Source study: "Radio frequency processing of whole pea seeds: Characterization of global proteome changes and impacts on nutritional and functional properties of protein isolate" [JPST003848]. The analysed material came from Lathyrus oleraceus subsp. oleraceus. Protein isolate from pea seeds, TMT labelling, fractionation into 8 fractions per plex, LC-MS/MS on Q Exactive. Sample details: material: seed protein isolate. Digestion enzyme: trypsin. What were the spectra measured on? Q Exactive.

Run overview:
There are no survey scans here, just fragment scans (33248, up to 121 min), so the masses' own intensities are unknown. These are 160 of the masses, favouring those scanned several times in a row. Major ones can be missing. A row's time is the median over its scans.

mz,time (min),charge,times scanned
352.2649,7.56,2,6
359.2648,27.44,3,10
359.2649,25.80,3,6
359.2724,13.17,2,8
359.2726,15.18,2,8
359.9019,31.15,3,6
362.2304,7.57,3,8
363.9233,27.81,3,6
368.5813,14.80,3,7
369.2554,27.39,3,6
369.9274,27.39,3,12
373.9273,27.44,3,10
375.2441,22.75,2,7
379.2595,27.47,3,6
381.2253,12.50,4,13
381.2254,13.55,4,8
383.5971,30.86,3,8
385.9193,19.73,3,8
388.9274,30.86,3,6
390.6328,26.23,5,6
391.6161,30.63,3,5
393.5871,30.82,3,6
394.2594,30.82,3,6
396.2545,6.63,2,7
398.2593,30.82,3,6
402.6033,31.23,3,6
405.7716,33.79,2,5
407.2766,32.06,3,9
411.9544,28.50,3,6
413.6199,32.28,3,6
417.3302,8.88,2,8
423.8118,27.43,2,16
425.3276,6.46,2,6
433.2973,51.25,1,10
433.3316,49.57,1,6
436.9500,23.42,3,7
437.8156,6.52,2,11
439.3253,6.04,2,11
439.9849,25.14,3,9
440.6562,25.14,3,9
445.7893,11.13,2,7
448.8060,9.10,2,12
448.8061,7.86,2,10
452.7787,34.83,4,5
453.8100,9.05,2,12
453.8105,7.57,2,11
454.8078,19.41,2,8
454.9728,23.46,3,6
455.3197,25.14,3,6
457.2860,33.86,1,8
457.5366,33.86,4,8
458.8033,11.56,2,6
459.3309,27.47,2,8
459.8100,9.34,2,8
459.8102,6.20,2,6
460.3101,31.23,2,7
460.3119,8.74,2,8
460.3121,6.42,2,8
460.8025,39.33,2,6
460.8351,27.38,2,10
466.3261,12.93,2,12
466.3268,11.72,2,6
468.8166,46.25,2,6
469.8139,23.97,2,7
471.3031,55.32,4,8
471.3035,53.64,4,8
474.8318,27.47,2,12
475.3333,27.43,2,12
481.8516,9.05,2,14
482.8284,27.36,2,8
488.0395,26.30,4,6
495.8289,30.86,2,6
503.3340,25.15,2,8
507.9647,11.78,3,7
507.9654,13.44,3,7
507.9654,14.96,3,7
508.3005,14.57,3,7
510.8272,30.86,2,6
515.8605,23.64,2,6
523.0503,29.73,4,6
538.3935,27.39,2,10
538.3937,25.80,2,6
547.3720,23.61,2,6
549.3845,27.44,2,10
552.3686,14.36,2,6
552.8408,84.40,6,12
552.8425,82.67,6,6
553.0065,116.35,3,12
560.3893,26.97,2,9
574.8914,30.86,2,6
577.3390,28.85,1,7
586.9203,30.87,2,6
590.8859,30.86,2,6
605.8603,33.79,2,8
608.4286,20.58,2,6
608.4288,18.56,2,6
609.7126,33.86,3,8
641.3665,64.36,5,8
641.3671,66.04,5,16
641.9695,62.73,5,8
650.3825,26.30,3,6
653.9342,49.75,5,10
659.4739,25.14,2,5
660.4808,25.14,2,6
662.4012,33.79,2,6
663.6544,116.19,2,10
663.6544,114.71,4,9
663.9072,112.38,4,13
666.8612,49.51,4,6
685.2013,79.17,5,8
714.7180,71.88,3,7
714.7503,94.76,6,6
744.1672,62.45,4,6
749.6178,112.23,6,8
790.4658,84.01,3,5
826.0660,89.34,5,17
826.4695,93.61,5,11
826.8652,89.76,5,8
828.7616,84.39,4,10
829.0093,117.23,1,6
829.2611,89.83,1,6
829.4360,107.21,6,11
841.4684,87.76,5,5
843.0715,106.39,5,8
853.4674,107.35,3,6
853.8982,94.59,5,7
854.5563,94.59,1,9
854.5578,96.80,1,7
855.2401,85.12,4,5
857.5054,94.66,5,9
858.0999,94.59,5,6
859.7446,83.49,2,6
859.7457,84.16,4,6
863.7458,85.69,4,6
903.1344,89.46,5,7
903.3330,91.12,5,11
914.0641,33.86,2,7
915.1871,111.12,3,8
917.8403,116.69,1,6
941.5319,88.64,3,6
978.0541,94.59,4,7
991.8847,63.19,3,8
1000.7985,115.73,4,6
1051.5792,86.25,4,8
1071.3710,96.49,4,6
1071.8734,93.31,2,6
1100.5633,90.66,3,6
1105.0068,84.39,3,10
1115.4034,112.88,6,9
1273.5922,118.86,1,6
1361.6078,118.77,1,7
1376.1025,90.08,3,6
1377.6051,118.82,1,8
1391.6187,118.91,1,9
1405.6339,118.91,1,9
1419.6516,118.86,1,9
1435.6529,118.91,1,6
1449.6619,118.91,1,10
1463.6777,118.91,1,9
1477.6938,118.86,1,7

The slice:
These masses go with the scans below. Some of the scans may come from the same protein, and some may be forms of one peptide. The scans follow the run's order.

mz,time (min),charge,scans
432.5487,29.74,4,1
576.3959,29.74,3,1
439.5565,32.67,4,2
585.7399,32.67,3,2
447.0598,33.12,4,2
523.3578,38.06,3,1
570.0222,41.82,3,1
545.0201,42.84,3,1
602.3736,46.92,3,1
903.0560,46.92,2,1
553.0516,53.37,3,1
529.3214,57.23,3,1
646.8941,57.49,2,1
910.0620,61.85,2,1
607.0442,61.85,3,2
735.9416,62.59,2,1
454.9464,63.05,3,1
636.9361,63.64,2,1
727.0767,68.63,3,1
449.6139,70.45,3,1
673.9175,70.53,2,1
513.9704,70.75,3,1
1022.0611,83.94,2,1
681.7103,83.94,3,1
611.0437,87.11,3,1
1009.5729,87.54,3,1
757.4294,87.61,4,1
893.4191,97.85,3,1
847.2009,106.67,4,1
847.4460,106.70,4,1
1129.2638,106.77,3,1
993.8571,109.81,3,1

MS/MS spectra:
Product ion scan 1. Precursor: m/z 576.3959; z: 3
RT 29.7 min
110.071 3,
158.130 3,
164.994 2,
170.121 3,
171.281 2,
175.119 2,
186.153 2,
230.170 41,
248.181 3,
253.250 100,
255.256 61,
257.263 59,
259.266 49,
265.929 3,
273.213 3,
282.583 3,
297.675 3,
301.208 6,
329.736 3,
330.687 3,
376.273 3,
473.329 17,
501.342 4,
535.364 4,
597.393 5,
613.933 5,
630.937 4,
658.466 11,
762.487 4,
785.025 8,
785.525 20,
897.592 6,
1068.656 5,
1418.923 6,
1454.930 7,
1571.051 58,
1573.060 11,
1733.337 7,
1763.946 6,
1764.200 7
Possible identities: {"[TMT6plex]-AK[TMT6plex]PAAK[TMT6plex]PK[TMT6plex]": "probable"}
Interpreted peaks: {"cleaved tag": 230.170, "a1": 273.213, "b1": 301.208, "b2^2+": 329.736, "y1": 376.273, "y2": 473.329, "y6^2+": 535.364, "b2": 658.466, "b5": 897.592}

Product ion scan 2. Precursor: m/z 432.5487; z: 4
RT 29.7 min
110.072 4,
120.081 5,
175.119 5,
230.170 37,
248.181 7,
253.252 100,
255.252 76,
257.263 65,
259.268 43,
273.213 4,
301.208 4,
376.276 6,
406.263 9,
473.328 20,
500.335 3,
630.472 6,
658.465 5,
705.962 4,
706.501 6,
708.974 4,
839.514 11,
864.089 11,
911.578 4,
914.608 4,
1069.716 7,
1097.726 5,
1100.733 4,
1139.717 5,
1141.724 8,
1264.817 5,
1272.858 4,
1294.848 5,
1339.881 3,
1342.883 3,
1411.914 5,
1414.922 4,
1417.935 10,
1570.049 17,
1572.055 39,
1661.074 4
Same neutral mass as scan 1, in a different charge state and at about the same time. The peaks in common include scan 1's b1, b2, y1 and y2.
Possible identities: {"[TMT6plex]-AK[TMT6plex]PAAK[TMT6plex]PK[TMT6plex]": "probable"}
Interpreted peaks: {"cleaved tag": 230.170, "a1": 273.213, "b1": 301.208, "y1": 376.276, "y2": 473.328, "a2": 630.472, "b2": 658.465, "parent^2+": 864.089, "y6": 1069.716}

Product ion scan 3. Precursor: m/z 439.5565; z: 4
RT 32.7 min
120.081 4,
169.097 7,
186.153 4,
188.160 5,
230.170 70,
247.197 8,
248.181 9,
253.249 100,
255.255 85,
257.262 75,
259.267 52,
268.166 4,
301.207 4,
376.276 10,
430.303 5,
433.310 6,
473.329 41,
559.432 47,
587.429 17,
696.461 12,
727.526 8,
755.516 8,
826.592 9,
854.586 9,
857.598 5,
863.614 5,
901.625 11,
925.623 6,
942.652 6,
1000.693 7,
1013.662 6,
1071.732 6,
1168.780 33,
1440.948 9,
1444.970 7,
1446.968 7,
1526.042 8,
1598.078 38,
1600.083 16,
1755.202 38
Possible identities: {"[TMT6plex]-K[TMT6plex]PAVAK[TMT6plex]PK[TMT6plex]": "secure"}
Interpreted peaks: {"cleaved tag": 230.170, "int(PAV)": 268.166, "y1": 376.276, "y2": 473.329, "a1": 559.432, "b1": 587.429, "int(PAVAK[TMT6plex])": 696.461, "a3": 727.526, "b3": 755.516, "a4": 826.592, "b4": 854.586, "y4": 901.625, "b5": 925.623, "y5": 1000.693, "y6": 1071.732, "y7": 1168.780, "parent": 1755.202}

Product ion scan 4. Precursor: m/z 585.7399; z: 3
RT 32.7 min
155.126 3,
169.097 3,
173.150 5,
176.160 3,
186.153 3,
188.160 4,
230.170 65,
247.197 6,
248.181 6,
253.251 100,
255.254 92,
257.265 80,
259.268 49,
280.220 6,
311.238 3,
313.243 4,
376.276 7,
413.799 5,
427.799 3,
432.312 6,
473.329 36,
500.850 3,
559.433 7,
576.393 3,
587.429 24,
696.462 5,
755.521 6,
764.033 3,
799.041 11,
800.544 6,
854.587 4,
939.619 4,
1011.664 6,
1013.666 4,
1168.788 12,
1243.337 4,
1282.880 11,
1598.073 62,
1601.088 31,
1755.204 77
Same neutral mass as scan 3, in a different charge state and at about the same time. Shared peaks include that scan's b1, b3, b4, y1, y2 and y7.
Possible identities: {"[TMT6plex]-K[TMT6plex]PAVAK[TMT6plex]PK[TMT6plex]": "probable"}
Interpreted peaks: {"cleaved tag": 230.170, "y1": 376.276, "b4^2+": 427.799, "y2": 473.329, "y5^2+": 500.850, "a1": 559.433, "b1": 587.429, "b3": 755.521, "b4": 854.587, "y7": 1168.788, "b6": 1282.880, "parent": 1755.204}

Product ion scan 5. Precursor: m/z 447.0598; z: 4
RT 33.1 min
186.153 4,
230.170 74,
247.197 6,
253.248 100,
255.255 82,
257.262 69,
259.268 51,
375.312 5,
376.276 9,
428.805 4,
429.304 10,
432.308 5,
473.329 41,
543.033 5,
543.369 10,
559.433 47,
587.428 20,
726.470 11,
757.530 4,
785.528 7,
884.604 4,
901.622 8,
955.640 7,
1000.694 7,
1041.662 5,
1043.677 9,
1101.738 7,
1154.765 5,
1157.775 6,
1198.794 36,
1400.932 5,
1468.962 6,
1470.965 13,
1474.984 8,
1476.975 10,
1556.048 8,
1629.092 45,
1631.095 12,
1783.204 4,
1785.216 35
Possible identities: {"[TMT6plex]-K[TMT6plex]PTVAK[TMT6plex]PK[TMT6plex]": "secure"}
Interpreted peaks: {"cleaved tag": 230.170, "y1": 376.276, "y2": 473.329, "a1": 559.433, "b1": 587.428, "int(PTVAK[TMT6plex])": 726.470, "a3": 757.530, "b3": 785.528, "b4": 884.604, "y4": 901.622, "b5": 955.640, "y5": 1000.694, "y6": 1101.738, "y7": 1198.794, "parent": 1785.216}

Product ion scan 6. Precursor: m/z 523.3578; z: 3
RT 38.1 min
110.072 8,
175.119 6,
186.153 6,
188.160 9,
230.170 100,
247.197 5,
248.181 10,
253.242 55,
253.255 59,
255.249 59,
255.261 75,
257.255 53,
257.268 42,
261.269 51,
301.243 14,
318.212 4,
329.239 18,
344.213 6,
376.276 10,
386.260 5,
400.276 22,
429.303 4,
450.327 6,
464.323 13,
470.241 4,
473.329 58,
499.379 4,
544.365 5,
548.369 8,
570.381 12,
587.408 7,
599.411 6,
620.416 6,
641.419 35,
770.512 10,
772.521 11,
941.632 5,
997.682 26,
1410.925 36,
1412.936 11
Possible identities: {"[TMT6plex]-VAVAK[TMT6plex]PAPK[TMT6plex]": "secure"}
Interpreted peaks: {"cleaved tag": 230.170, "a1": 301.243, "b1": 329.239, "y1": 376.276, "b2": 400.276, "b5^2+": 464.323, "y2": 473.329, "y3": 544.365, "b7^2+": 548.369, "b4": 570.381, "int(AVAK[TMT6plex])": 599.411, "y8^2+": 620.416, "y4": 641.419}

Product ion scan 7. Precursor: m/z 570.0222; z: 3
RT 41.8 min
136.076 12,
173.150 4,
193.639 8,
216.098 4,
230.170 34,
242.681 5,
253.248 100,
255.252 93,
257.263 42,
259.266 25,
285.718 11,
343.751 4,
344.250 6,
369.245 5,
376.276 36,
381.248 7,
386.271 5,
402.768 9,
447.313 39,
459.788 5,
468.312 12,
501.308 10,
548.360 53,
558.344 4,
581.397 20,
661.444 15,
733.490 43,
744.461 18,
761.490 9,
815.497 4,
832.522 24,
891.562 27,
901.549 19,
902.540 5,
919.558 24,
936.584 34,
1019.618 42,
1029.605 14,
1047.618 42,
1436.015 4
Possible identities: {"[TMT6plex]-RVIYASQLTAK[TMT6plex]": "secure"}
Interpreted peaks: {"Imm-Y": 136.076, "b1^2+": 193.639, "int(SQ)": 216.098, "cleaved tag": 230.170, "y1": 376.276, "b4^2+": 381.248, "b1": 386.271, "y2": 447.313, "b2-NH3": 468.312, "y3": 548.360, "b3-NH3": 581.397, "y4": 661.444, "a4": 733.490, "b4-NH3": 744.461, "b4": 761.490, "b5-NH3": 815.497, "b5": 832.522, "a6": 891.562, "b6-H2O": 901.549, "b6": 919.558, "a7": 1019.618, "b7-H2O": 1029.605, "b7": 1047.618}

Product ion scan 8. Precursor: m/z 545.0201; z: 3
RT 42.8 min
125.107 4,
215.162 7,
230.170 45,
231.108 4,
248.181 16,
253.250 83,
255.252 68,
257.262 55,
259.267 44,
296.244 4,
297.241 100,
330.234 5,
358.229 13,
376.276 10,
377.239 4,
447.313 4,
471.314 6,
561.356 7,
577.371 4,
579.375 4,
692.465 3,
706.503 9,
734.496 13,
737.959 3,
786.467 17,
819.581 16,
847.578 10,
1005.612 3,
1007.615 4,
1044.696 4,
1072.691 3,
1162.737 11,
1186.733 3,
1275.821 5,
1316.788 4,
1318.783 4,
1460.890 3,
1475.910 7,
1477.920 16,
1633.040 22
Possible identities: {"[TMT6plex]-QLPANFK[TMT6plex]K[TMT6plex]": "probable"}
Interpreted peaks: {"cleaved tag": 230.170, "a1": 330.234, "b1": 358.229, "y1": 376.276, "b2": 471.314, "y6": 1162.737, "y7": 1275.821, "parent": 1633.040}

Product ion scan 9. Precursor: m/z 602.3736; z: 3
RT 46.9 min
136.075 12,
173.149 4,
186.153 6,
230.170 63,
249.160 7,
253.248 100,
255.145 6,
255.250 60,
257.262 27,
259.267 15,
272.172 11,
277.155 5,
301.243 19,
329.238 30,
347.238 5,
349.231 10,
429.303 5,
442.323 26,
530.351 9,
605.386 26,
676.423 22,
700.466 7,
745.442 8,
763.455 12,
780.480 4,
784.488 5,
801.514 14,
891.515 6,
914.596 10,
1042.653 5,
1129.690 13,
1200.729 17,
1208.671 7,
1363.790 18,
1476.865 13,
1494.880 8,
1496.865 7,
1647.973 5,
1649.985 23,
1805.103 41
Possible identities: {"[TMT6plex]-VIYASQLTAK[TMT6plex]PR": "secure"}
Interpreted peaks: {"Imm-Y": 136.075, "cleaved tag": 230.170, "int(IY-CO)": 249.160, "y2-NH3": 255.145, "y2": 272.172, "int(IY)": 277.155, "a1": 301.243, "b1": 329.238, "int(AK[TMT6plex])": 429.303, "b2": 442.323, "int(TAK[TMT6plex])": 530.351, "b3": 605.386, "b4": 676.423, "y4": 700.466, "b5-H2O": 745.442, "b5": 763.455, "y5-NH3": 784.488, "y5": 801.514, "b6": 891.515, "y6": 914.596, "y7": 1042.653, "y8": 1129.690, "y9": 1200.729, "y10": 1363.790, "y11": 1476.865, "parent": 1805.103}

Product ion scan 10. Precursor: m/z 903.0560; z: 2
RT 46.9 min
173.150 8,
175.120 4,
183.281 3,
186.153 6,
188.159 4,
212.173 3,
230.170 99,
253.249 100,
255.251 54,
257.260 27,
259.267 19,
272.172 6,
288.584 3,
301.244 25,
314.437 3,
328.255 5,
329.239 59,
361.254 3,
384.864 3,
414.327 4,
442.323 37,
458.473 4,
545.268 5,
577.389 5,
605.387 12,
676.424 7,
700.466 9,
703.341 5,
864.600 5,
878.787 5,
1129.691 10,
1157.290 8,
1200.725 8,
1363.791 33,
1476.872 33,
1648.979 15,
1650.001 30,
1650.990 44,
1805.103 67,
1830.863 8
The same neutral mass as scan 9, in a different charge state and at about the same time. Recurring here: scan 9's b3, b4, y2, y4, y8, y9, y10 and y11.
Possible identities: {"[TMT6plex]-VIYASQLTAK[TMT6plex]PR": "secure"}
Interpreted peaks: {"y1": 175.120, "cleaved tag": 230.170, "y2": 272.172, "a1": 301.244, "b1": 329.239, "a2": 414.327, "b2": 442.323, "a3": 577.389, "b3": 605.387, "b4": 676.424, "y4": 700.466, "y8": 1129.691, "y9": 1200.725, "y10": 1363.791, "y11": 1476.872, "parent": 1805.103}

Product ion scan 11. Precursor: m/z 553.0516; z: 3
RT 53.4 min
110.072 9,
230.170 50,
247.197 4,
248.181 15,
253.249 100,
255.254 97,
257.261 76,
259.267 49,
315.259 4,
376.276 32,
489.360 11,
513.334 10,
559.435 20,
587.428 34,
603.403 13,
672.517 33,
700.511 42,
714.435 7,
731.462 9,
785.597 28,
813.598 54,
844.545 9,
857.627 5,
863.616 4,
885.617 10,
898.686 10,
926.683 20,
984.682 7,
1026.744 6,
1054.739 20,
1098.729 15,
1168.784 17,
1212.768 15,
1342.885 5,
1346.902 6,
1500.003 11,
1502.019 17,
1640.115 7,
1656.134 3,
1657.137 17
Possible identities: {"[TMT6plex]-K[TMT6plex]LLLQNLK[TMT6plex]": "secure"}
Interpreted peaks: {"cleaved tag": 230.170, "y1": 376.276, "y2": 489.360, "a1": 559.435, "b1": 587.428, "y3": 603.403, "a2": 672.517, "b2": 700.511, "y4-NH3": 714.435, "y4": 731.462, "a3": 785.597, "b3": 813.598, "y5": 844.545, "a4": 898.686, "b4": 926.683, "a5": 1026.744, "b5": 1054.739, "b6": 1168.784, "parent": 1657.137}

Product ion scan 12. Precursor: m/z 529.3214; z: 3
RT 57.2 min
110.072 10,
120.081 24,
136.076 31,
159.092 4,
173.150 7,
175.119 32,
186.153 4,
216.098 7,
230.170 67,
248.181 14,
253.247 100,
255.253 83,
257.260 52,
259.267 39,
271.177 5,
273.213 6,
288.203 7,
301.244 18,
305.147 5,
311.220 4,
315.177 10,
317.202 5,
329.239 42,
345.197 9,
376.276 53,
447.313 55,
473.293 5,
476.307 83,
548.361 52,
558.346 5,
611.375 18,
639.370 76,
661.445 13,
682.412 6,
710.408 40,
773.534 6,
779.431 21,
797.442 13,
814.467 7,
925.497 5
Possible identities: {"[TMT6plex]-VFYASQLTAK[TMT6plex]": "probable"}
Interpreted peaks: {"Imm-F": 120.081, "Imm-Y": 136.076, "int(SQ)": 216.098, "cleaved tag": 230.170, "a1": 301.244, "b1": 329.239, "y1": 376.276, "y2": 447.313, "b2": 476.307, "y3": 548.361, "a3": 611.375, "b3": 639.370, "y4": 661.445, "a4": 682.412, "b4": 710.408, "b5-H2O": 779.431, "b5": 797.442, "b6": 925.497}

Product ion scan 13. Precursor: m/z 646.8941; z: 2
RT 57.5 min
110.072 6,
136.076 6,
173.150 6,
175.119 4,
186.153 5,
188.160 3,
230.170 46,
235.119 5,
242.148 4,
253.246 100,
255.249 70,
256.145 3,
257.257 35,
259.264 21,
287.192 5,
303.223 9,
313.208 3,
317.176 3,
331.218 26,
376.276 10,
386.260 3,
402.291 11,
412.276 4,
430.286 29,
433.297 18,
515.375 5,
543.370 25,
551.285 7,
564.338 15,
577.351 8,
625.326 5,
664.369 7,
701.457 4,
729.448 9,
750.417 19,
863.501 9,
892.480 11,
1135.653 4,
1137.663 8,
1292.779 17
Possible identities: {"[TMT6plex]-TVIWMGK[TMT6plex]": "secure"}
Interpreted peaks: {"cleaved tag": 230.170, "a1": 303.223, "b1": 331.218, "y1": 376.276, "a2": 402.291, "b2-H2O": 412.276, "b2": 430.286, "y2": 433.297, "a3": 515.375, "b3": 543.370, "y3": 564.338, "a4": 701.457, "b4": 729.448, "y4": 750.417, "y5": 863.501, "parent": 1292.779}

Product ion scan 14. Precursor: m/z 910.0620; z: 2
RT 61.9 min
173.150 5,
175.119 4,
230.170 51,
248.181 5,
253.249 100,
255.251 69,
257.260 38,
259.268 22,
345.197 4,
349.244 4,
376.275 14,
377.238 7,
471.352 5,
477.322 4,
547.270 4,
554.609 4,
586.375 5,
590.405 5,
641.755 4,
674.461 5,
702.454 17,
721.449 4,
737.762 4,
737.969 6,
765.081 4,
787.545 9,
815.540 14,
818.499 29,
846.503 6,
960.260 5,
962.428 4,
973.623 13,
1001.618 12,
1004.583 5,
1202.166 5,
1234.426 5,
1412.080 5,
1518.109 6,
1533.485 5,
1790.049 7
Possible identities: {"[TMT6plex]-DK[TMT6plex]LWPMLTK[TMT6plex]": "secure"}
Interpreted peaks: {"cleaved tag": 230.170, "b1": 345.197, "y1": 376.275, "y2": 477.322, "y3": 590.405, "a2": 674.461, "b2": 702.454, "y4": 721.449, "y8^2+": 737.969, "a3": 787.545, "b3": 815.540, "y5": 818.499, "a4": 973.623, "b4": 1001.618, "y6": 1004.583}

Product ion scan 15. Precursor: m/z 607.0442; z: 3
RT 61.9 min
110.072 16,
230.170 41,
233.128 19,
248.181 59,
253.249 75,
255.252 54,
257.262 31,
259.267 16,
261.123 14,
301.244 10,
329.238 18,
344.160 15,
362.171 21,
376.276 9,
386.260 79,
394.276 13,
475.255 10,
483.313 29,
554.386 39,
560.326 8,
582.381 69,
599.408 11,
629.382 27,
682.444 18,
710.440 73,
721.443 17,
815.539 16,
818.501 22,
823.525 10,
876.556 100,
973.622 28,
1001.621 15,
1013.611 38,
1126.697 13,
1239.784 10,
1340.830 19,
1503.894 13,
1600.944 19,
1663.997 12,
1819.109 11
Same neutral mass as scan 14, at another charge and at about the same time. Shared peaks include scan 14's b3, b4, y1, y4 and y5.
Possible identities: {"[TMT6plex]-DK[TMT6plex]LWPMLTK[TMT6plex]": "probable"}
Interpreted peaks: {"cleaved tag": 230.170, "y1": 376.276, "y4": 721.443, "b3": 815.539, "y5": 818.501, "a4": 973.622, "b4": 1001.621, "parent": 1819.109}

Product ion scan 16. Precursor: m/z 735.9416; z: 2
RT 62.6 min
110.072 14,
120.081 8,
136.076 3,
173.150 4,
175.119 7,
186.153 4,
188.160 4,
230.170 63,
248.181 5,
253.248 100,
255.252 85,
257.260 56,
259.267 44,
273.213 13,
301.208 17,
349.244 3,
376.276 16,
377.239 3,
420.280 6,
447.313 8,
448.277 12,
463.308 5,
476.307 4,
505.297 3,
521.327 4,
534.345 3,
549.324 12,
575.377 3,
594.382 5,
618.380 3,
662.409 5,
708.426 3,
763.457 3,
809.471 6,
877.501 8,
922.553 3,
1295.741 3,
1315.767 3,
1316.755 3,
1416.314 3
Possible identities: {"[TMT6plex]-AFTLTNFAK[TMT6plex]": "secure"}
Interpreted peaks: {"Imm-F": 120.081, "cleaved tag": 230.170, "a1": 273.213, "b1": 301.208, "y1": 376.276, "a2": 420.280, "y2": 447.313, "b2": 448.277, "a3": 521.327, "b3": 549.324, "y3": 594.382, "b4": 662.409, "y4": 708.426, "b5": 763.457, "y5": 809.471, "b6": 877.501, "y6": 922.553}

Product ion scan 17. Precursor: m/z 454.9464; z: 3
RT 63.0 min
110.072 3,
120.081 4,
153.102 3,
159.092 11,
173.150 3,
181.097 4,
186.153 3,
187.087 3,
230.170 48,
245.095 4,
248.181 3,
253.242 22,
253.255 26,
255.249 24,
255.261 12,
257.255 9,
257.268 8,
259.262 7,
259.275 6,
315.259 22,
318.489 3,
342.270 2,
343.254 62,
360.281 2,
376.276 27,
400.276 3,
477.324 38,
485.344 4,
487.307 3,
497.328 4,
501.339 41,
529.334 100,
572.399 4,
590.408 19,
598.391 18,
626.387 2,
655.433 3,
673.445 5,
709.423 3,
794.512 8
Compared with scan 14, the neutral mass is about 456.29 Da lighter. The peaks in common include scan 14's y1, y2 and y3.
Possible identities: {"[TMT6plex]-LWPM[Oxidation]LTK[TMT6plex]": "secure"}
Interpreted peaks: {"Imm-W": 159.092, "cleaved tag": 230.170, "int(PM[Oxidation])": 245.095, "a1": 315.259, "b1": 343.254, "y1": 376.276, "y2": 477.324, "a2": 501.339, "b2": 529.334, "y3-H2O": 572.399, "y3": 590.408, "a3": 598.391, "b3": 626.387, "y4-CH4SO": 673.445, "b4-CH4SO": 709.423}

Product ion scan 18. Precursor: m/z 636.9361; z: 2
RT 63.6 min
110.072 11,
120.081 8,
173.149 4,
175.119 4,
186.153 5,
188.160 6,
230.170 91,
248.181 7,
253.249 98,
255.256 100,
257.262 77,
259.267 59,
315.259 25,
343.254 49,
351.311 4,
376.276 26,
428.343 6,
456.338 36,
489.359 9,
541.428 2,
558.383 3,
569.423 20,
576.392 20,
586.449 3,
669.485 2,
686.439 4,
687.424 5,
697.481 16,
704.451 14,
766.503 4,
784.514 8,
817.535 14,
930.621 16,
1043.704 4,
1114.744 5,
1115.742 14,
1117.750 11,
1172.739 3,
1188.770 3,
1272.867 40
Possible identities: {"[TMT6plex]-LLLQSLK[TMT6plex]": "secure"}
Interpreted peaks: {"cleaved tag": 230.170, "a1": 315.259, "b1": 343.254, "y1": 376.276, "a2": 428.343, "b2": 456.338, "y2": 489.359, "a3": 541.428, "y3-H2O": 558.383, "b3": 569.423, "y3": 576.392, "a4": 669.485, "y4-H2O": 686.439, "y4-NH3": 687.424, "b4": 697.481, "y4": 704.451, "b5-H2O": 766.503, "b5": 784.514, "y5": 817.535, "y6": 930.621, "parent": 1272.867}

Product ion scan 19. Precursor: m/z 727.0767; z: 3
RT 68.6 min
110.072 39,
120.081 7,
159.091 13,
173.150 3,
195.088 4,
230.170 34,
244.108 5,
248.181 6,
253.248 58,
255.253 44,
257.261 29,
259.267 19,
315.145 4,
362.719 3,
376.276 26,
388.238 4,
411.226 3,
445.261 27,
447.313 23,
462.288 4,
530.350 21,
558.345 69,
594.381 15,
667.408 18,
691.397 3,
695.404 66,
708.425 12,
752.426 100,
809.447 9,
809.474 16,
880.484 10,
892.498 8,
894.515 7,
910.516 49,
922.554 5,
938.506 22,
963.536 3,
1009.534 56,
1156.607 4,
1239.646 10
Relative to scan 16, this peptide measures about 708.34 Da heavier. Recurring here: that scan's y1, y2, y3, y4, y5 and y6. Shifted by that mass: scan 16's b1 to 1009.534 (b8 here), b2 to 1156.607 (b9 here).
Possible identities: {"[TMT6plex]-SAGLHGWAFTLTNFAK[TMT6plex]": "secure"}
Interpreted peaks: {"Imm-H": 110.072, "Imm-F": 120.081, "Imm-W": 159.091, "int(HG)": 195.088, "cleaved tag": 230.170, "int(GW)": 244.108, "int(GWA)": 315.145, "y1": 376.276, "b2": 388.238, "b3": 445.261, "y2": 447.313, "a4": 530.350, "b4": 558.345, "y3": 594.381, "a5": 667.408, "y4-NH3": 691.397, "b5": 695.404, "y4": 708.425, "b6": 752.426, "y5": 809.474, "y6": 922.554, "b7": 938.506, "b8": 1009.534, "b9": 1156.607, "b10-H2O": 1239.646}

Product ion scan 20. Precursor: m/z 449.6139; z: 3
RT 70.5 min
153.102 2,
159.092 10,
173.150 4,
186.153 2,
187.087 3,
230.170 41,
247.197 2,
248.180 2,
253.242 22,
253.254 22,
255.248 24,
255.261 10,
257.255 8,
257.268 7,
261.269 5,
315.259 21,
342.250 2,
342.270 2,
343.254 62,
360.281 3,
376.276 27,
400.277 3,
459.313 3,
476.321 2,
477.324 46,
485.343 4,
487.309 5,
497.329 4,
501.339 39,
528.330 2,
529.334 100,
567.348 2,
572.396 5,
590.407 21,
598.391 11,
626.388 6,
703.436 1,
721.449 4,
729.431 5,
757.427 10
Compared with scan 17, this peptide measures about 16.00 Da lighter. The peaks in common include that scan's b1, b2, b3, y1, y2 and y3.
Possible identities: {"[TMT6plex]-LWPMLTK[TMT6plex]": "secure"}
Interpreted peaks: {"Imm-W": 159.092, "cleaved tag": 230.170, "a1": 315.259, "b1": 343.254, "y1": 376.276, "y2-H2O": 459.313, "y2": 477.324, "a2": 501.339, "b2": 529.334, "y3-H2O": 572.396, "y3": 590.407, "a3": 598.391, "b3": 626.388, "y4-H2O": 703.436, "y4": 721.449, "a4": 729.431, "b4": 757.427}

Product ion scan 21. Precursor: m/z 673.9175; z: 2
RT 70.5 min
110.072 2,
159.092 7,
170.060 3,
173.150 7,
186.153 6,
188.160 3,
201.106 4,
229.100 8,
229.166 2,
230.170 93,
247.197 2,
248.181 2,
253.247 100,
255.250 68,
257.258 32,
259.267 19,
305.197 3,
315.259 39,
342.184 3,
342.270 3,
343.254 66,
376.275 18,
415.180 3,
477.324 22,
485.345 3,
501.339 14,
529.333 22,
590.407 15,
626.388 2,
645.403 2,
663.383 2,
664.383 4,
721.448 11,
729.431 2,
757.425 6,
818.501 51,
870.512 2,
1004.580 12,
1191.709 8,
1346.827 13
Same neutral mass as scan 20, in a different charge state and at about the same time. Shared peaks include scan 20's b1, b2, b3, b4, y1, y2, y3 and y4.
Possible identities: {"[TMT6plex]-LWPMLTK[TMT6plex]": "secure"}
Interpreted peaks: {"Imm-W": 159.092, "int(PM-CO)": 201.106, "int(PM)": 229.100, "cleaved tag": 230.170, "a1": 315.259, "int(PML)": 342.184, "b1": 343.254, "y1": 376.275, "int(WPM)": 415.180, "y2": 477.324, "a2": 501.339, "b2": 529.333, "y3": 590.407, "b3": 626.388, "y4": 721.448, "a4": 729.431, "b4": 757.425, "y5": 818.501, "b5": 870.512, "y6": 1004.580, "parent": 1346.827}

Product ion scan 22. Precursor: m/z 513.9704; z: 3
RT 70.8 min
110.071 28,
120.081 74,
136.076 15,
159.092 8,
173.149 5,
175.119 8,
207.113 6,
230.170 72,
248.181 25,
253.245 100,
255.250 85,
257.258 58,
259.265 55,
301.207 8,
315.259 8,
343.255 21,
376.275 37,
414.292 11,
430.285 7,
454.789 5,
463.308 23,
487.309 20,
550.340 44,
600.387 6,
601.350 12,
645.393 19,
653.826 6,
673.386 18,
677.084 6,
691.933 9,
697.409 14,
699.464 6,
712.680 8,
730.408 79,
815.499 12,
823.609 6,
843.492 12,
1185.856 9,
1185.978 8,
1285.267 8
Possible identities: {"[TMT6plex]-LSGWGLFSSK[TMT6plex]": "secure"}
Interpreted peaks: {"Imm-F": 120.081, "Imm-W": 159.092, "cleaved tag": 230.170, "a1": 315.259, "b1": 343.255, "y1": 376.275, "b2": 430.285, "y2": 463.308, "b3": 487.309, "y3": 550.340, "a4": 645.393, "b4": 673.386, "y4": 697.409, "b5": 730.408, "a6": 815.499, "b6": 843.492}

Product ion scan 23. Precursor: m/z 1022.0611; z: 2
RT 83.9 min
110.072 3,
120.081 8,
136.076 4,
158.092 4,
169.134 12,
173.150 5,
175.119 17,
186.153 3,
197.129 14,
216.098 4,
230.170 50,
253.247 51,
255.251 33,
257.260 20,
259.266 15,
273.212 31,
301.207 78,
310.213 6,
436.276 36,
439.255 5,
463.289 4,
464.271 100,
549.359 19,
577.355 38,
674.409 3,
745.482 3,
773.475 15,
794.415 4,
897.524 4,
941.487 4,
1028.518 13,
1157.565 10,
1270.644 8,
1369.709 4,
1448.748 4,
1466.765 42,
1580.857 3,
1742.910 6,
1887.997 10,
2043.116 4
Possible identities: {"[TMT6plex]-AYLPVIESFGFSSQLR": "secure"}
Interpreted peaks: {"Imm-F": 120.081, "Imm-Y": 136.076, "y1-NH3": 158.092, "int(PV-CO)": 169.134, "y1": 175.119, "int(PV)": 197.129, "int(SQ)": 216.098, "cleaved tag": 230.170, "a1": 273.212, "b1": 301.207, "int(LPV)": 310.213, "a2": 436.276, "int(PVIE)": 439.255, "b2": 464.271, "a3": 549.359, "b3": 577.355, "b4": 674.409, "a5": 745.482, "b5": 773.475, "y7": 794.415, "y8": 941.487, "y9": 1028.518, "y10": 1157.565, "y11": 1270.644, "y12": 1369.709, "y13-H2O": 1448.748, "y13": 1466.765, "y15": 1742.910, "parent": 2043.116}

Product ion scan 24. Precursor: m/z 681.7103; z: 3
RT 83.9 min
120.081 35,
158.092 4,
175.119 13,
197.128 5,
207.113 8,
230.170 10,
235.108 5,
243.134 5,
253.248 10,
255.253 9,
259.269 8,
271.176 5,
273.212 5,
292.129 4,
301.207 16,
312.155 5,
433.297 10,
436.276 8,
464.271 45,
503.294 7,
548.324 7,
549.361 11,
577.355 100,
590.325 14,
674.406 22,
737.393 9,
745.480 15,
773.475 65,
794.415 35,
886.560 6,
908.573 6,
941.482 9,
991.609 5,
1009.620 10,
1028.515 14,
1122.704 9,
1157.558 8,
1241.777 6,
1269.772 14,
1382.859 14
The same neutral mass as scan 23, at another charge and at about the same time. The peaks in common include scan 23's b3, b4, b5, y1, y7, y8, y9 and y10.
Possible identities: {"[TMT6plex]-AYLPVIESFGFSSQLR": "secure"}
Interpreted peaks: {"Imm-F": 120.081, "y1-NH3": 158.092, "y1": 175.119, "int(PV)": 197.128, "int(SF-CO)": 207.113, "cleaved tag": 230.170, "int(SF)": 235.108, "int(IE)": 243.134, "y2-NH3": 271.176, "a1": 273.212, "int(SFG)": 292.129, "b1": 301.207, "a2": 436.276, "b2": 464.271, "y4": 503.294, "a3": 549.361, "b3": 577.355, "y5": 590.325, "b4": 674.406, "y6": 737.393, "a5": 745.480, "b5": 773.475, "y7": 794.415, "b6": 886.560, "y8": 941.482, "y9": 1028.515, "y10": 1157.558}

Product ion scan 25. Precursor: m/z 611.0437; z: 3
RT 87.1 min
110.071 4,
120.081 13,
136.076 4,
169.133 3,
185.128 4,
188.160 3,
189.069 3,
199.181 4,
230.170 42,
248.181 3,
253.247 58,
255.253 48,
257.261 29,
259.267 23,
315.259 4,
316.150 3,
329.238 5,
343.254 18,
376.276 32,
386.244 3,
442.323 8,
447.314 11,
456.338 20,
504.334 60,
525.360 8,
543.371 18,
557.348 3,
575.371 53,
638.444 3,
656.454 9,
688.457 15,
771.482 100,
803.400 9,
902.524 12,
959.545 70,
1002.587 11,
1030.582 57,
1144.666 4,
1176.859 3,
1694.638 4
Possible identities: {"[TMT6plex]-LISLDMGALIAGAK[TMT6plex]": "secure"}
Interpreted peaks: {"int(AL)": 185.128, "int(MG)": 189.069, "cleaved tag": 230.170, "a1": 315.259, "int(SLD)": 316.150, "b1": 343.254, "y1": 376.276, "y2": 447.314, "b2": 456.338, "y3": 504.334, "b3-H2O": 525.360, "b3": 543.371, "y4": 575.371, "b4-H2O": 638.444, "b4": 656.454, "y5": 688.457, "b5": 771.482, "b6": 902.524, "b7": 959.545, "a8": 1002.587, "b8": 1030.582}

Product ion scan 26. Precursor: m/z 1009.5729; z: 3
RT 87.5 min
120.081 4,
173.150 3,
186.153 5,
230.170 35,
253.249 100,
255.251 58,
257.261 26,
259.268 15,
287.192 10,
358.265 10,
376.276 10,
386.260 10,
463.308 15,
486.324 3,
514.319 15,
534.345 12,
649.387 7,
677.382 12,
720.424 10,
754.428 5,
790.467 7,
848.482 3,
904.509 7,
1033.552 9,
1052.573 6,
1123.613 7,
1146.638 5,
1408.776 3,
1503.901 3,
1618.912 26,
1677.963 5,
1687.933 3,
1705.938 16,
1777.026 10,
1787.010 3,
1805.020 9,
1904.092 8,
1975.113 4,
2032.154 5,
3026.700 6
Possible identities: {"[TMT6plex]-GVQYLNEIK[TMT6plex]DSVVAGFQWASK[TMT6plex]": "secure"}
Interpreted peaks: {"Imm-F": 120.081, "cleaved tag": 230.170, "b1": 287.192, "a2": 358.265, "y1": 376.276, "b2": 386.260, "y2": 463.308, "a3": 486.324, "b3": 514.319, "y3": 534.345, "a4": 649.387, "b4": 677.382, "y4": 720.424, "b5": 790.467, "y5": 848.482, "b6": 904.509, "b7": 1033.552, "y7": 1052.573, "y8": 1123.613, "b8": 1146.638, "y11": 1408.776, "b9": 1503.901, "b10": 1618.912, "a11": 1677.963, "b11-H2O": 1687.933, "b11": 1705.938, "a12": 1777.026, "b12-H2O": 1787.010, "b12": 1805.020, "b13": 1904.092, "b14": 1975.113, "b15": 2032.154, "parent": 3026.700}

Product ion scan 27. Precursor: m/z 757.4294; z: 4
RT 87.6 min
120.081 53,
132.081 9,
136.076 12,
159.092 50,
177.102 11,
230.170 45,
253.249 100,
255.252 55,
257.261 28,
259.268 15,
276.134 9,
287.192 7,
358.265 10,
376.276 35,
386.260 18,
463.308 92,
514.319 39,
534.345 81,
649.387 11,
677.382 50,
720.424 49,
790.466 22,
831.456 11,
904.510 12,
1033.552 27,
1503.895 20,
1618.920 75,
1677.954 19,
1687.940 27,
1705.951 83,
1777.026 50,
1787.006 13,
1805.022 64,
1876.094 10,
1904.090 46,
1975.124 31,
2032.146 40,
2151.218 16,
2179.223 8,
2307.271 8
Same neutral mass as scan 26, in a different charge state and at about the same time. Recurring here: that scan's b12, b13, b14, b15, y1, y2, y3 and y4.
Possible identities: {"[TMT6plex]-GVQYLNEIK[TMT6plex]DSVVAGFQWASK[TMT6plex]": "secure"}
Interpreted peaks: {"Imm-F": 120.081, "Imm-Y": 136.076, "Imm-W": 159.092, "cleaved tag": 230.170, "int(FQ)": 276.134, "b1": 287.192, "a2": 358.265, "y1": 376.276, "b2": 386.260, "y2": 463.308, "b3": 514.319, "y3": 534.345, "a4": 649.387, "b4": 677.382, "y4": 720.424, "b5": 790.466, "y5-NH3": 831.456, "b6": 904.510, "b7": 1033.552, "b9": 1503.895, "b10": 1618.920, "a11": 1677.954, "b11-H2O": 1687.940, "b11": 1705.951, "a12": 1777.026, "b12-H2O": 1787.006, "b12": 1805.022, "a13": 1876.094, "b13": 1904.090, "b14": 1975.124, "b15": 2032.146, "a16": 2151.218, "b16": 2179.223, "b17": 2307.271}

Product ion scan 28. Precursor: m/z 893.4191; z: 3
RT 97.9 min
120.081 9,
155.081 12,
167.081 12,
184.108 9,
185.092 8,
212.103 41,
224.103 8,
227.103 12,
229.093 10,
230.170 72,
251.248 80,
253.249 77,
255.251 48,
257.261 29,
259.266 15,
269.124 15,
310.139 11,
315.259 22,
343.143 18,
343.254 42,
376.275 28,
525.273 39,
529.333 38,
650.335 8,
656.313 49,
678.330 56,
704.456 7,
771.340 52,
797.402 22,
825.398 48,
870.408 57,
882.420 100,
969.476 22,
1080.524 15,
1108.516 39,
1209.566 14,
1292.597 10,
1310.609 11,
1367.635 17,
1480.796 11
Possible identities: {"[+229.1629]-IWC[+45.9877]FGPETTGPNMVVDMC[+45.9877]K[+229.1629]": "probable"}
Interpreted peaks: {"Imm-F": 120.081, "int(GP)": 155.081, "int(PN-CO)": 184.108, "int(PN)": 212.103, "int(PE)": 227.103, "cleaved tag": 230.170, "int(GPN)": 269.124, "a1": 315.259, "int(PNM)": 343.143, "b1": 343.254, "y1": 376.275, "y2": 525.273, "b2": 529.333, "a3": 650.335, "y3": 656.313, "b3": 678.330, "y4": 771.340, "a4": 797.402, "b4": 825.398, "y5": 870.408, "b5": 882.420, "y6": 969.476, "a7": 1080.524, "b7": 1108.516, "b8": 1209.566, "b9-H2O": 1292.597, "b9": 1310.609, "b10": 1367.635}

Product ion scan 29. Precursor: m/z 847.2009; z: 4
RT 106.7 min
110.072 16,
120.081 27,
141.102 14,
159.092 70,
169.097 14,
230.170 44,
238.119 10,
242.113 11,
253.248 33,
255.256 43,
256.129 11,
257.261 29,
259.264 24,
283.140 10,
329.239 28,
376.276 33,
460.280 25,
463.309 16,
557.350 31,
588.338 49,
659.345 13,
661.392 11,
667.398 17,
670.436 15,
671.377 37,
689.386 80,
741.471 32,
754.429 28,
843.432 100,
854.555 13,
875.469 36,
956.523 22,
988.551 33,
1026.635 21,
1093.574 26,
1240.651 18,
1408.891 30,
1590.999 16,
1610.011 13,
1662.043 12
Possible identities: {"[TMT6plex]-VMQTWLPASTALLEMMIFHLPSPSTAQR": "probable"}
Interpreted peaks: {"Imm-H": 110.072, "Imm-F": 120.081, "int(PA-CO)": 141.102, "Imm-W": 159.092, "int(PA)": 169.097, "cleaved tag": 230.170, "int(PAS-H2O)": 238.119, "int(PAS)": 256.129, "b1": 329.239, "b2": 460.280, "b3": 588.338, "y6": 659.345, "a4": 661.392, "b4-H2O": 671.377, "b4": 689.386, "y8": 843.432, "b5": 875.469, "y9": 956.523, "b6": 988.551, "y10": 1093.574, "y11": 1240.651}

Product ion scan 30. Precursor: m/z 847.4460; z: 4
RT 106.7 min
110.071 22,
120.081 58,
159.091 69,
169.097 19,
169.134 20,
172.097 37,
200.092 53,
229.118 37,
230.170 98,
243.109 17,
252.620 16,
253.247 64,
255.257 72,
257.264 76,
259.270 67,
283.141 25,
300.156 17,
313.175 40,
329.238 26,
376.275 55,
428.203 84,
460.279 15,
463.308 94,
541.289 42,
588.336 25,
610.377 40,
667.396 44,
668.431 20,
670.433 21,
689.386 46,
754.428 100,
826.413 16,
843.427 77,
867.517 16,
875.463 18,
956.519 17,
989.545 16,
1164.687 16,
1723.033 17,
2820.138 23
Possible identities: {"[TMT6plex]-VMQTWLPASTALLEMMIFHLPSPSTAQR with an M+1 precursor": "probable"}
Interpreted peaks: {"Imm-H": 110.071, "Imm-F": 120.081, "Imm-W": 159.091, "cleaved tag": 230.170, "b1": 329.238, "b2": 460.279, "b3": 588.336, "b4": 689.386, "y8-NH3": 826.413, "y8": 843.427, "b5": 875.463, "y9": 956.519}

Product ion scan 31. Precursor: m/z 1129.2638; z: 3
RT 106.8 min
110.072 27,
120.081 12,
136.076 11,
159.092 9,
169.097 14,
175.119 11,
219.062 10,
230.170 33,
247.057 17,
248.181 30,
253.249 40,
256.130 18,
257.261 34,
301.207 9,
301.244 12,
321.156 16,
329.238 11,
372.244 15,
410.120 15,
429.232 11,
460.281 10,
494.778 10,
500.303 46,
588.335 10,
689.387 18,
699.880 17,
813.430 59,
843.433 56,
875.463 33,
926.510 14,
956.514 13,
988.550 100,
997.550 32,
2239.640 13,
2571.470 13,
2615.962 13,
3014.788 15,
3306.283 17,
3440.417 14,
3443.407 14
The same neutral mass as scan 29, in a different charge state and at about the same time. Recurring here: that scan's b1, b2, b3, b4, b5, b6, y8 and y9.
Possible identities: {"[TMT6plex]-VMQTWLPASTALLEMMIFHLPSPSTAQR": "probable"}
Interpreted peaks: {"Imm-H": 110.072, "Imm-F": 120.081, "Imm-W": 159.092, "y1": 175.119, "cleaved tag": 230.170, "int(PAS)": 256.130, "a1": 301.244, "b1": 329.238, "b2": 460.281, "b3": 588.335, "b4": 689.387, "y8": 843.433, "b5": 875.463, "y9": 956.514, "b6": 988.550}

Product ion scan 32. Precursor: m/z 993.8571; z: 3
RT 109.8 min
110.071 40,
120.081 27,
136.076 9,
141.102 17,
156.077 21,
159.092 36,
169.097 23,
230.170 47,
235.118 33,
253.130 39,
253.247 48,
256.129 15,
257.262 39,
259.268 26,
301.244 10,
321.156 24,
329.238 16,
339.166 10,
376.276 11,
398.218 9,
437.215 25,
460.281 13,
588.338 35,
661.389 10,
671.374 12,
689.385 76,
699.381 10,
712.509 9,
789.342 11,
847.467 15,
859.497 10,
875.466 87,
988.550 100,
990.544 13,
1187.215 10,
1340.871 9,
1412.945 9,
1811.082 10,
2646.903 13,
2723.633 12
Possible identities: {"[TMT6plex]-VMQTWLPASTALLEMMIFHLPSPH": "probable"}
Interpreted peaks: {"Imm-H": 110.071, "Imm-F": 120.081, "int(PA-CO)": 141.102, "y1": 156.077, "Imm-W": 159.092, "int(PA)": 169.097, "cleaved tag": 230.170, "y2-H2O": 235.118, "y2": 253.130, "int(PAS)": 256.129, "a1": 301.244, "b1": 329.238, "int(IFH)": 398.218, "y4": 437.215, "b2": 460.281, "b3": 588.338, "a4": 661.389, "b4-H2O": 671.374, "b4": 689.385, "a5": 847.467, "b5": 875.466, "b6": 988.550}

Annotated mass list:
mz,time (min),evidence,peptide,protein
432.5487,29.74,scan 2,[TMT6plex]-AK[TMT6plex]PAAK[TMT6plex]PK[TMT6plex],Histone H1 (P08283)
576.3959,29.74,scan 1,[TMT6plex]-AK[TMT6plex]PAAK[TMT6plex]PK[TMT6plex],Histone H1 (P08283)
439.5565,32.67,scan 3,[TMT6plex]-K[TMT6plex]PAVAK[TMT6plex]PK[TMT6plex],Histone H1 (P08283)
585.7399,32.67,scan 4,[TMT6plex]-K[TMT6plex]PAVAK[TMT6plex]PK[TMT6plex],Histone H1 (P08283)
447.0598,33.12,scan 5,[TMT6plex]-K[TMT6plex]PTVAK[TMT6plex]PK[TMT6plex],his5
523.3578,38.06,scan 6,[TMT6plex]-VAVAK[TMT6plex]PAPK[TMT6plex],his5
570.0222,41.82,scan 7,[TMT6plex]-RVIYASQLTAK[TMT6plex],a variant or close relative of Pre-tRNA nuclear export protein (A0A9D4W256)
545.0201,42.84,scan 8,[TMT6plex]-QLPANFK[TMT6plex]K[TMT6plex],Histone H1 (P08283)
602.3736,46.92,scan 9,[TMT6plex]-VIYASQLTAK[TMT6plex]PR,a variant or close relative of Pre-tRNA nuclear export protein (A0A9D4W256)
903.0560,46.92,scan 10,[TMT6plex]-VIYASQLTAK[TMT6plex]PR,a variant or close relative of Pre-tRNA nuclear export protein (A0A9D4W256)
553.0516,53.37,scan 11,[TMT6plex]-K[TMT6plex]LLLQNLK[TMT6plex],Histone H1 (P08283)
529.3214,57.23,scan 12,[TMT6plex]-VFYASQLTAK[TMT6plex],Pre-tRNA nuclear export protein (A0A9D4W256)
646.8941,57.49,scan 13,[TMT6plex]-TVIWMGK[TMT6plex],Pre-tRNA nuclear export protein (A0A9D4W256)
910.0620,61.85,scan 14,[TMT6plex]-DK[TMT6plex]LWPMLTK[TMT6plex],Pre-tRNA nuclear export protein (A0A9D4W256)
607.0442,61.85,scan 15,[TMT6plex]-DK[TMT6plex]LWPMLTK[TMT6plex],Pre-tRNA nuclear export protein (A0A9D4W256)
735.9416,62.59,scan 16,[TMT6plex]-AFTLTNFAK[TMT6plex],Pre-tRNA nuclear export protein (A0A9D4W256)
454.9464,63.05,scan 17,[TMT6plex]-LWPM[Oxidation]LTK[TMT6plex],Pre-tRNA nuclear export protein (A0A9D4W256)
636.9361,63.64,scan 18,[TMT6plex]-LLLQSLK[TMT6plex],his5
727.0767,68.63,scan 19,[TMT6plex]-SAGLHGWAFTLTNFAK[TMT6plex],Pre-tRNA nuclear export protein (A0A9D4W256)
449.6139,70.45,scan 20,[TMT6plex]-LWPMLTK[TMT6plex],Pre-tRNA nuclear export protein (A0A9D4W256)
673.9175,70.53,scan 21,[TMT6plex]-LWPMLTK[TMT6plex],Pre-tRNA nuclear export protein (A0A9D4W256)
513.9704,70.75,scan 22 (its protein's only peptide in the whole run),[TMT6plex]-LSGWGLFSSK[TMT6plex],Alpha-soluble NSF attachment protein (A0A9D4WW82) (rests on one peptide)
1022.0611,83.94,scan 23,[TMT6plex]-AYLPVIESFGFSSQLR,a variant or close relative of Pre-tRNA nuclear export protein (A0A9D4W256)
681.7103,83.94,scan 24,[TMT6plex]-AYLPVIESFGFSSQLR,a variant or close relative of Pre-tRNA nuclear export protein (A0A9D4W256)
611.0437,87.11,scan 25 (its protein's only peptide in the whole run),[TMT6plex]-LISLDMGALIAGAK[TMT6plex],Chaperone protein ClpB3 (A0A9D4Y4I3) (rests on one peptide)
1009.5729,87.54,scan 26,[TMT6plex]-GVQYLNEIK[TMT6plex]DSVVAGFQWASK[TMT6plex],Pre-tRNA nuclear export protein (A0A9D4W256)
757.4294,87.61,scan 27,[TMT6plex]-GVQYLNEIK[TMT6plex]DSVVAGFQWASK[TMT6plex],Pre-tRNA nuclear export protein (A0A9D4W256)
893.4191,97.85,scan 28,[+229.1629]-IWC[+45.9877]FGPETTGPNMVVDMC[+45.9877]K[+229.1629],Pre-tRNA nuclear export protein (A0A9D4W256)
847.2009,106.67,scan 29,[TMT6plex]-VMQTWLPASTALLEMMIFHLPSPSTAQR,Pre-tRNA nuclear export protein (A0A9D4W256)
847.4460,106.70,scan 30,[TMT6plex]-VMQTWLPASTALLEMMIFHLPSPSTAQR with an M+1 precursor,Pre-tRNA nuclear export protein (A0A9D4W256)
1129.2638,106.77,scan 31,[TMT6plex]-VMQTWLPASTALLEMMIFHLPSPSTAQR,Pre-tRNA nuclear export protein (A0A9D4W256)
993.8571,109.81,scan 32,[TMT6plex]-VMQTWLPASTALLEMMIFHLPSPH,a variant or close relative of Pre-tRNA nuclear export protein (A0A9D4W256)

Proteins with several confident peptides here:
- Scans 1, 2, 3, 4, 8 and 11: 4 peptides of Histone H1 (P08283). These scans cover residues 97-111, 134-141 and 153-160 of its 265 residues.
- Scans 5, 6 and 18: 3 peptides of Histone H1 subtype 5 (his5, G8YZL3). These scans cover residues 95-101, 124-131 and 214-222 of its 256 residues.
- Scans 7, 9, 10, 12, 13, 14, 15, 16, 17, 19, 20, 21, 23, 24, 26, 27, 28, 29, 30, 31 and 32: 13 peptides of Pre-tRNA nuclear export protein (KIW84_061329, A0A9D4W256) or of its close relatives.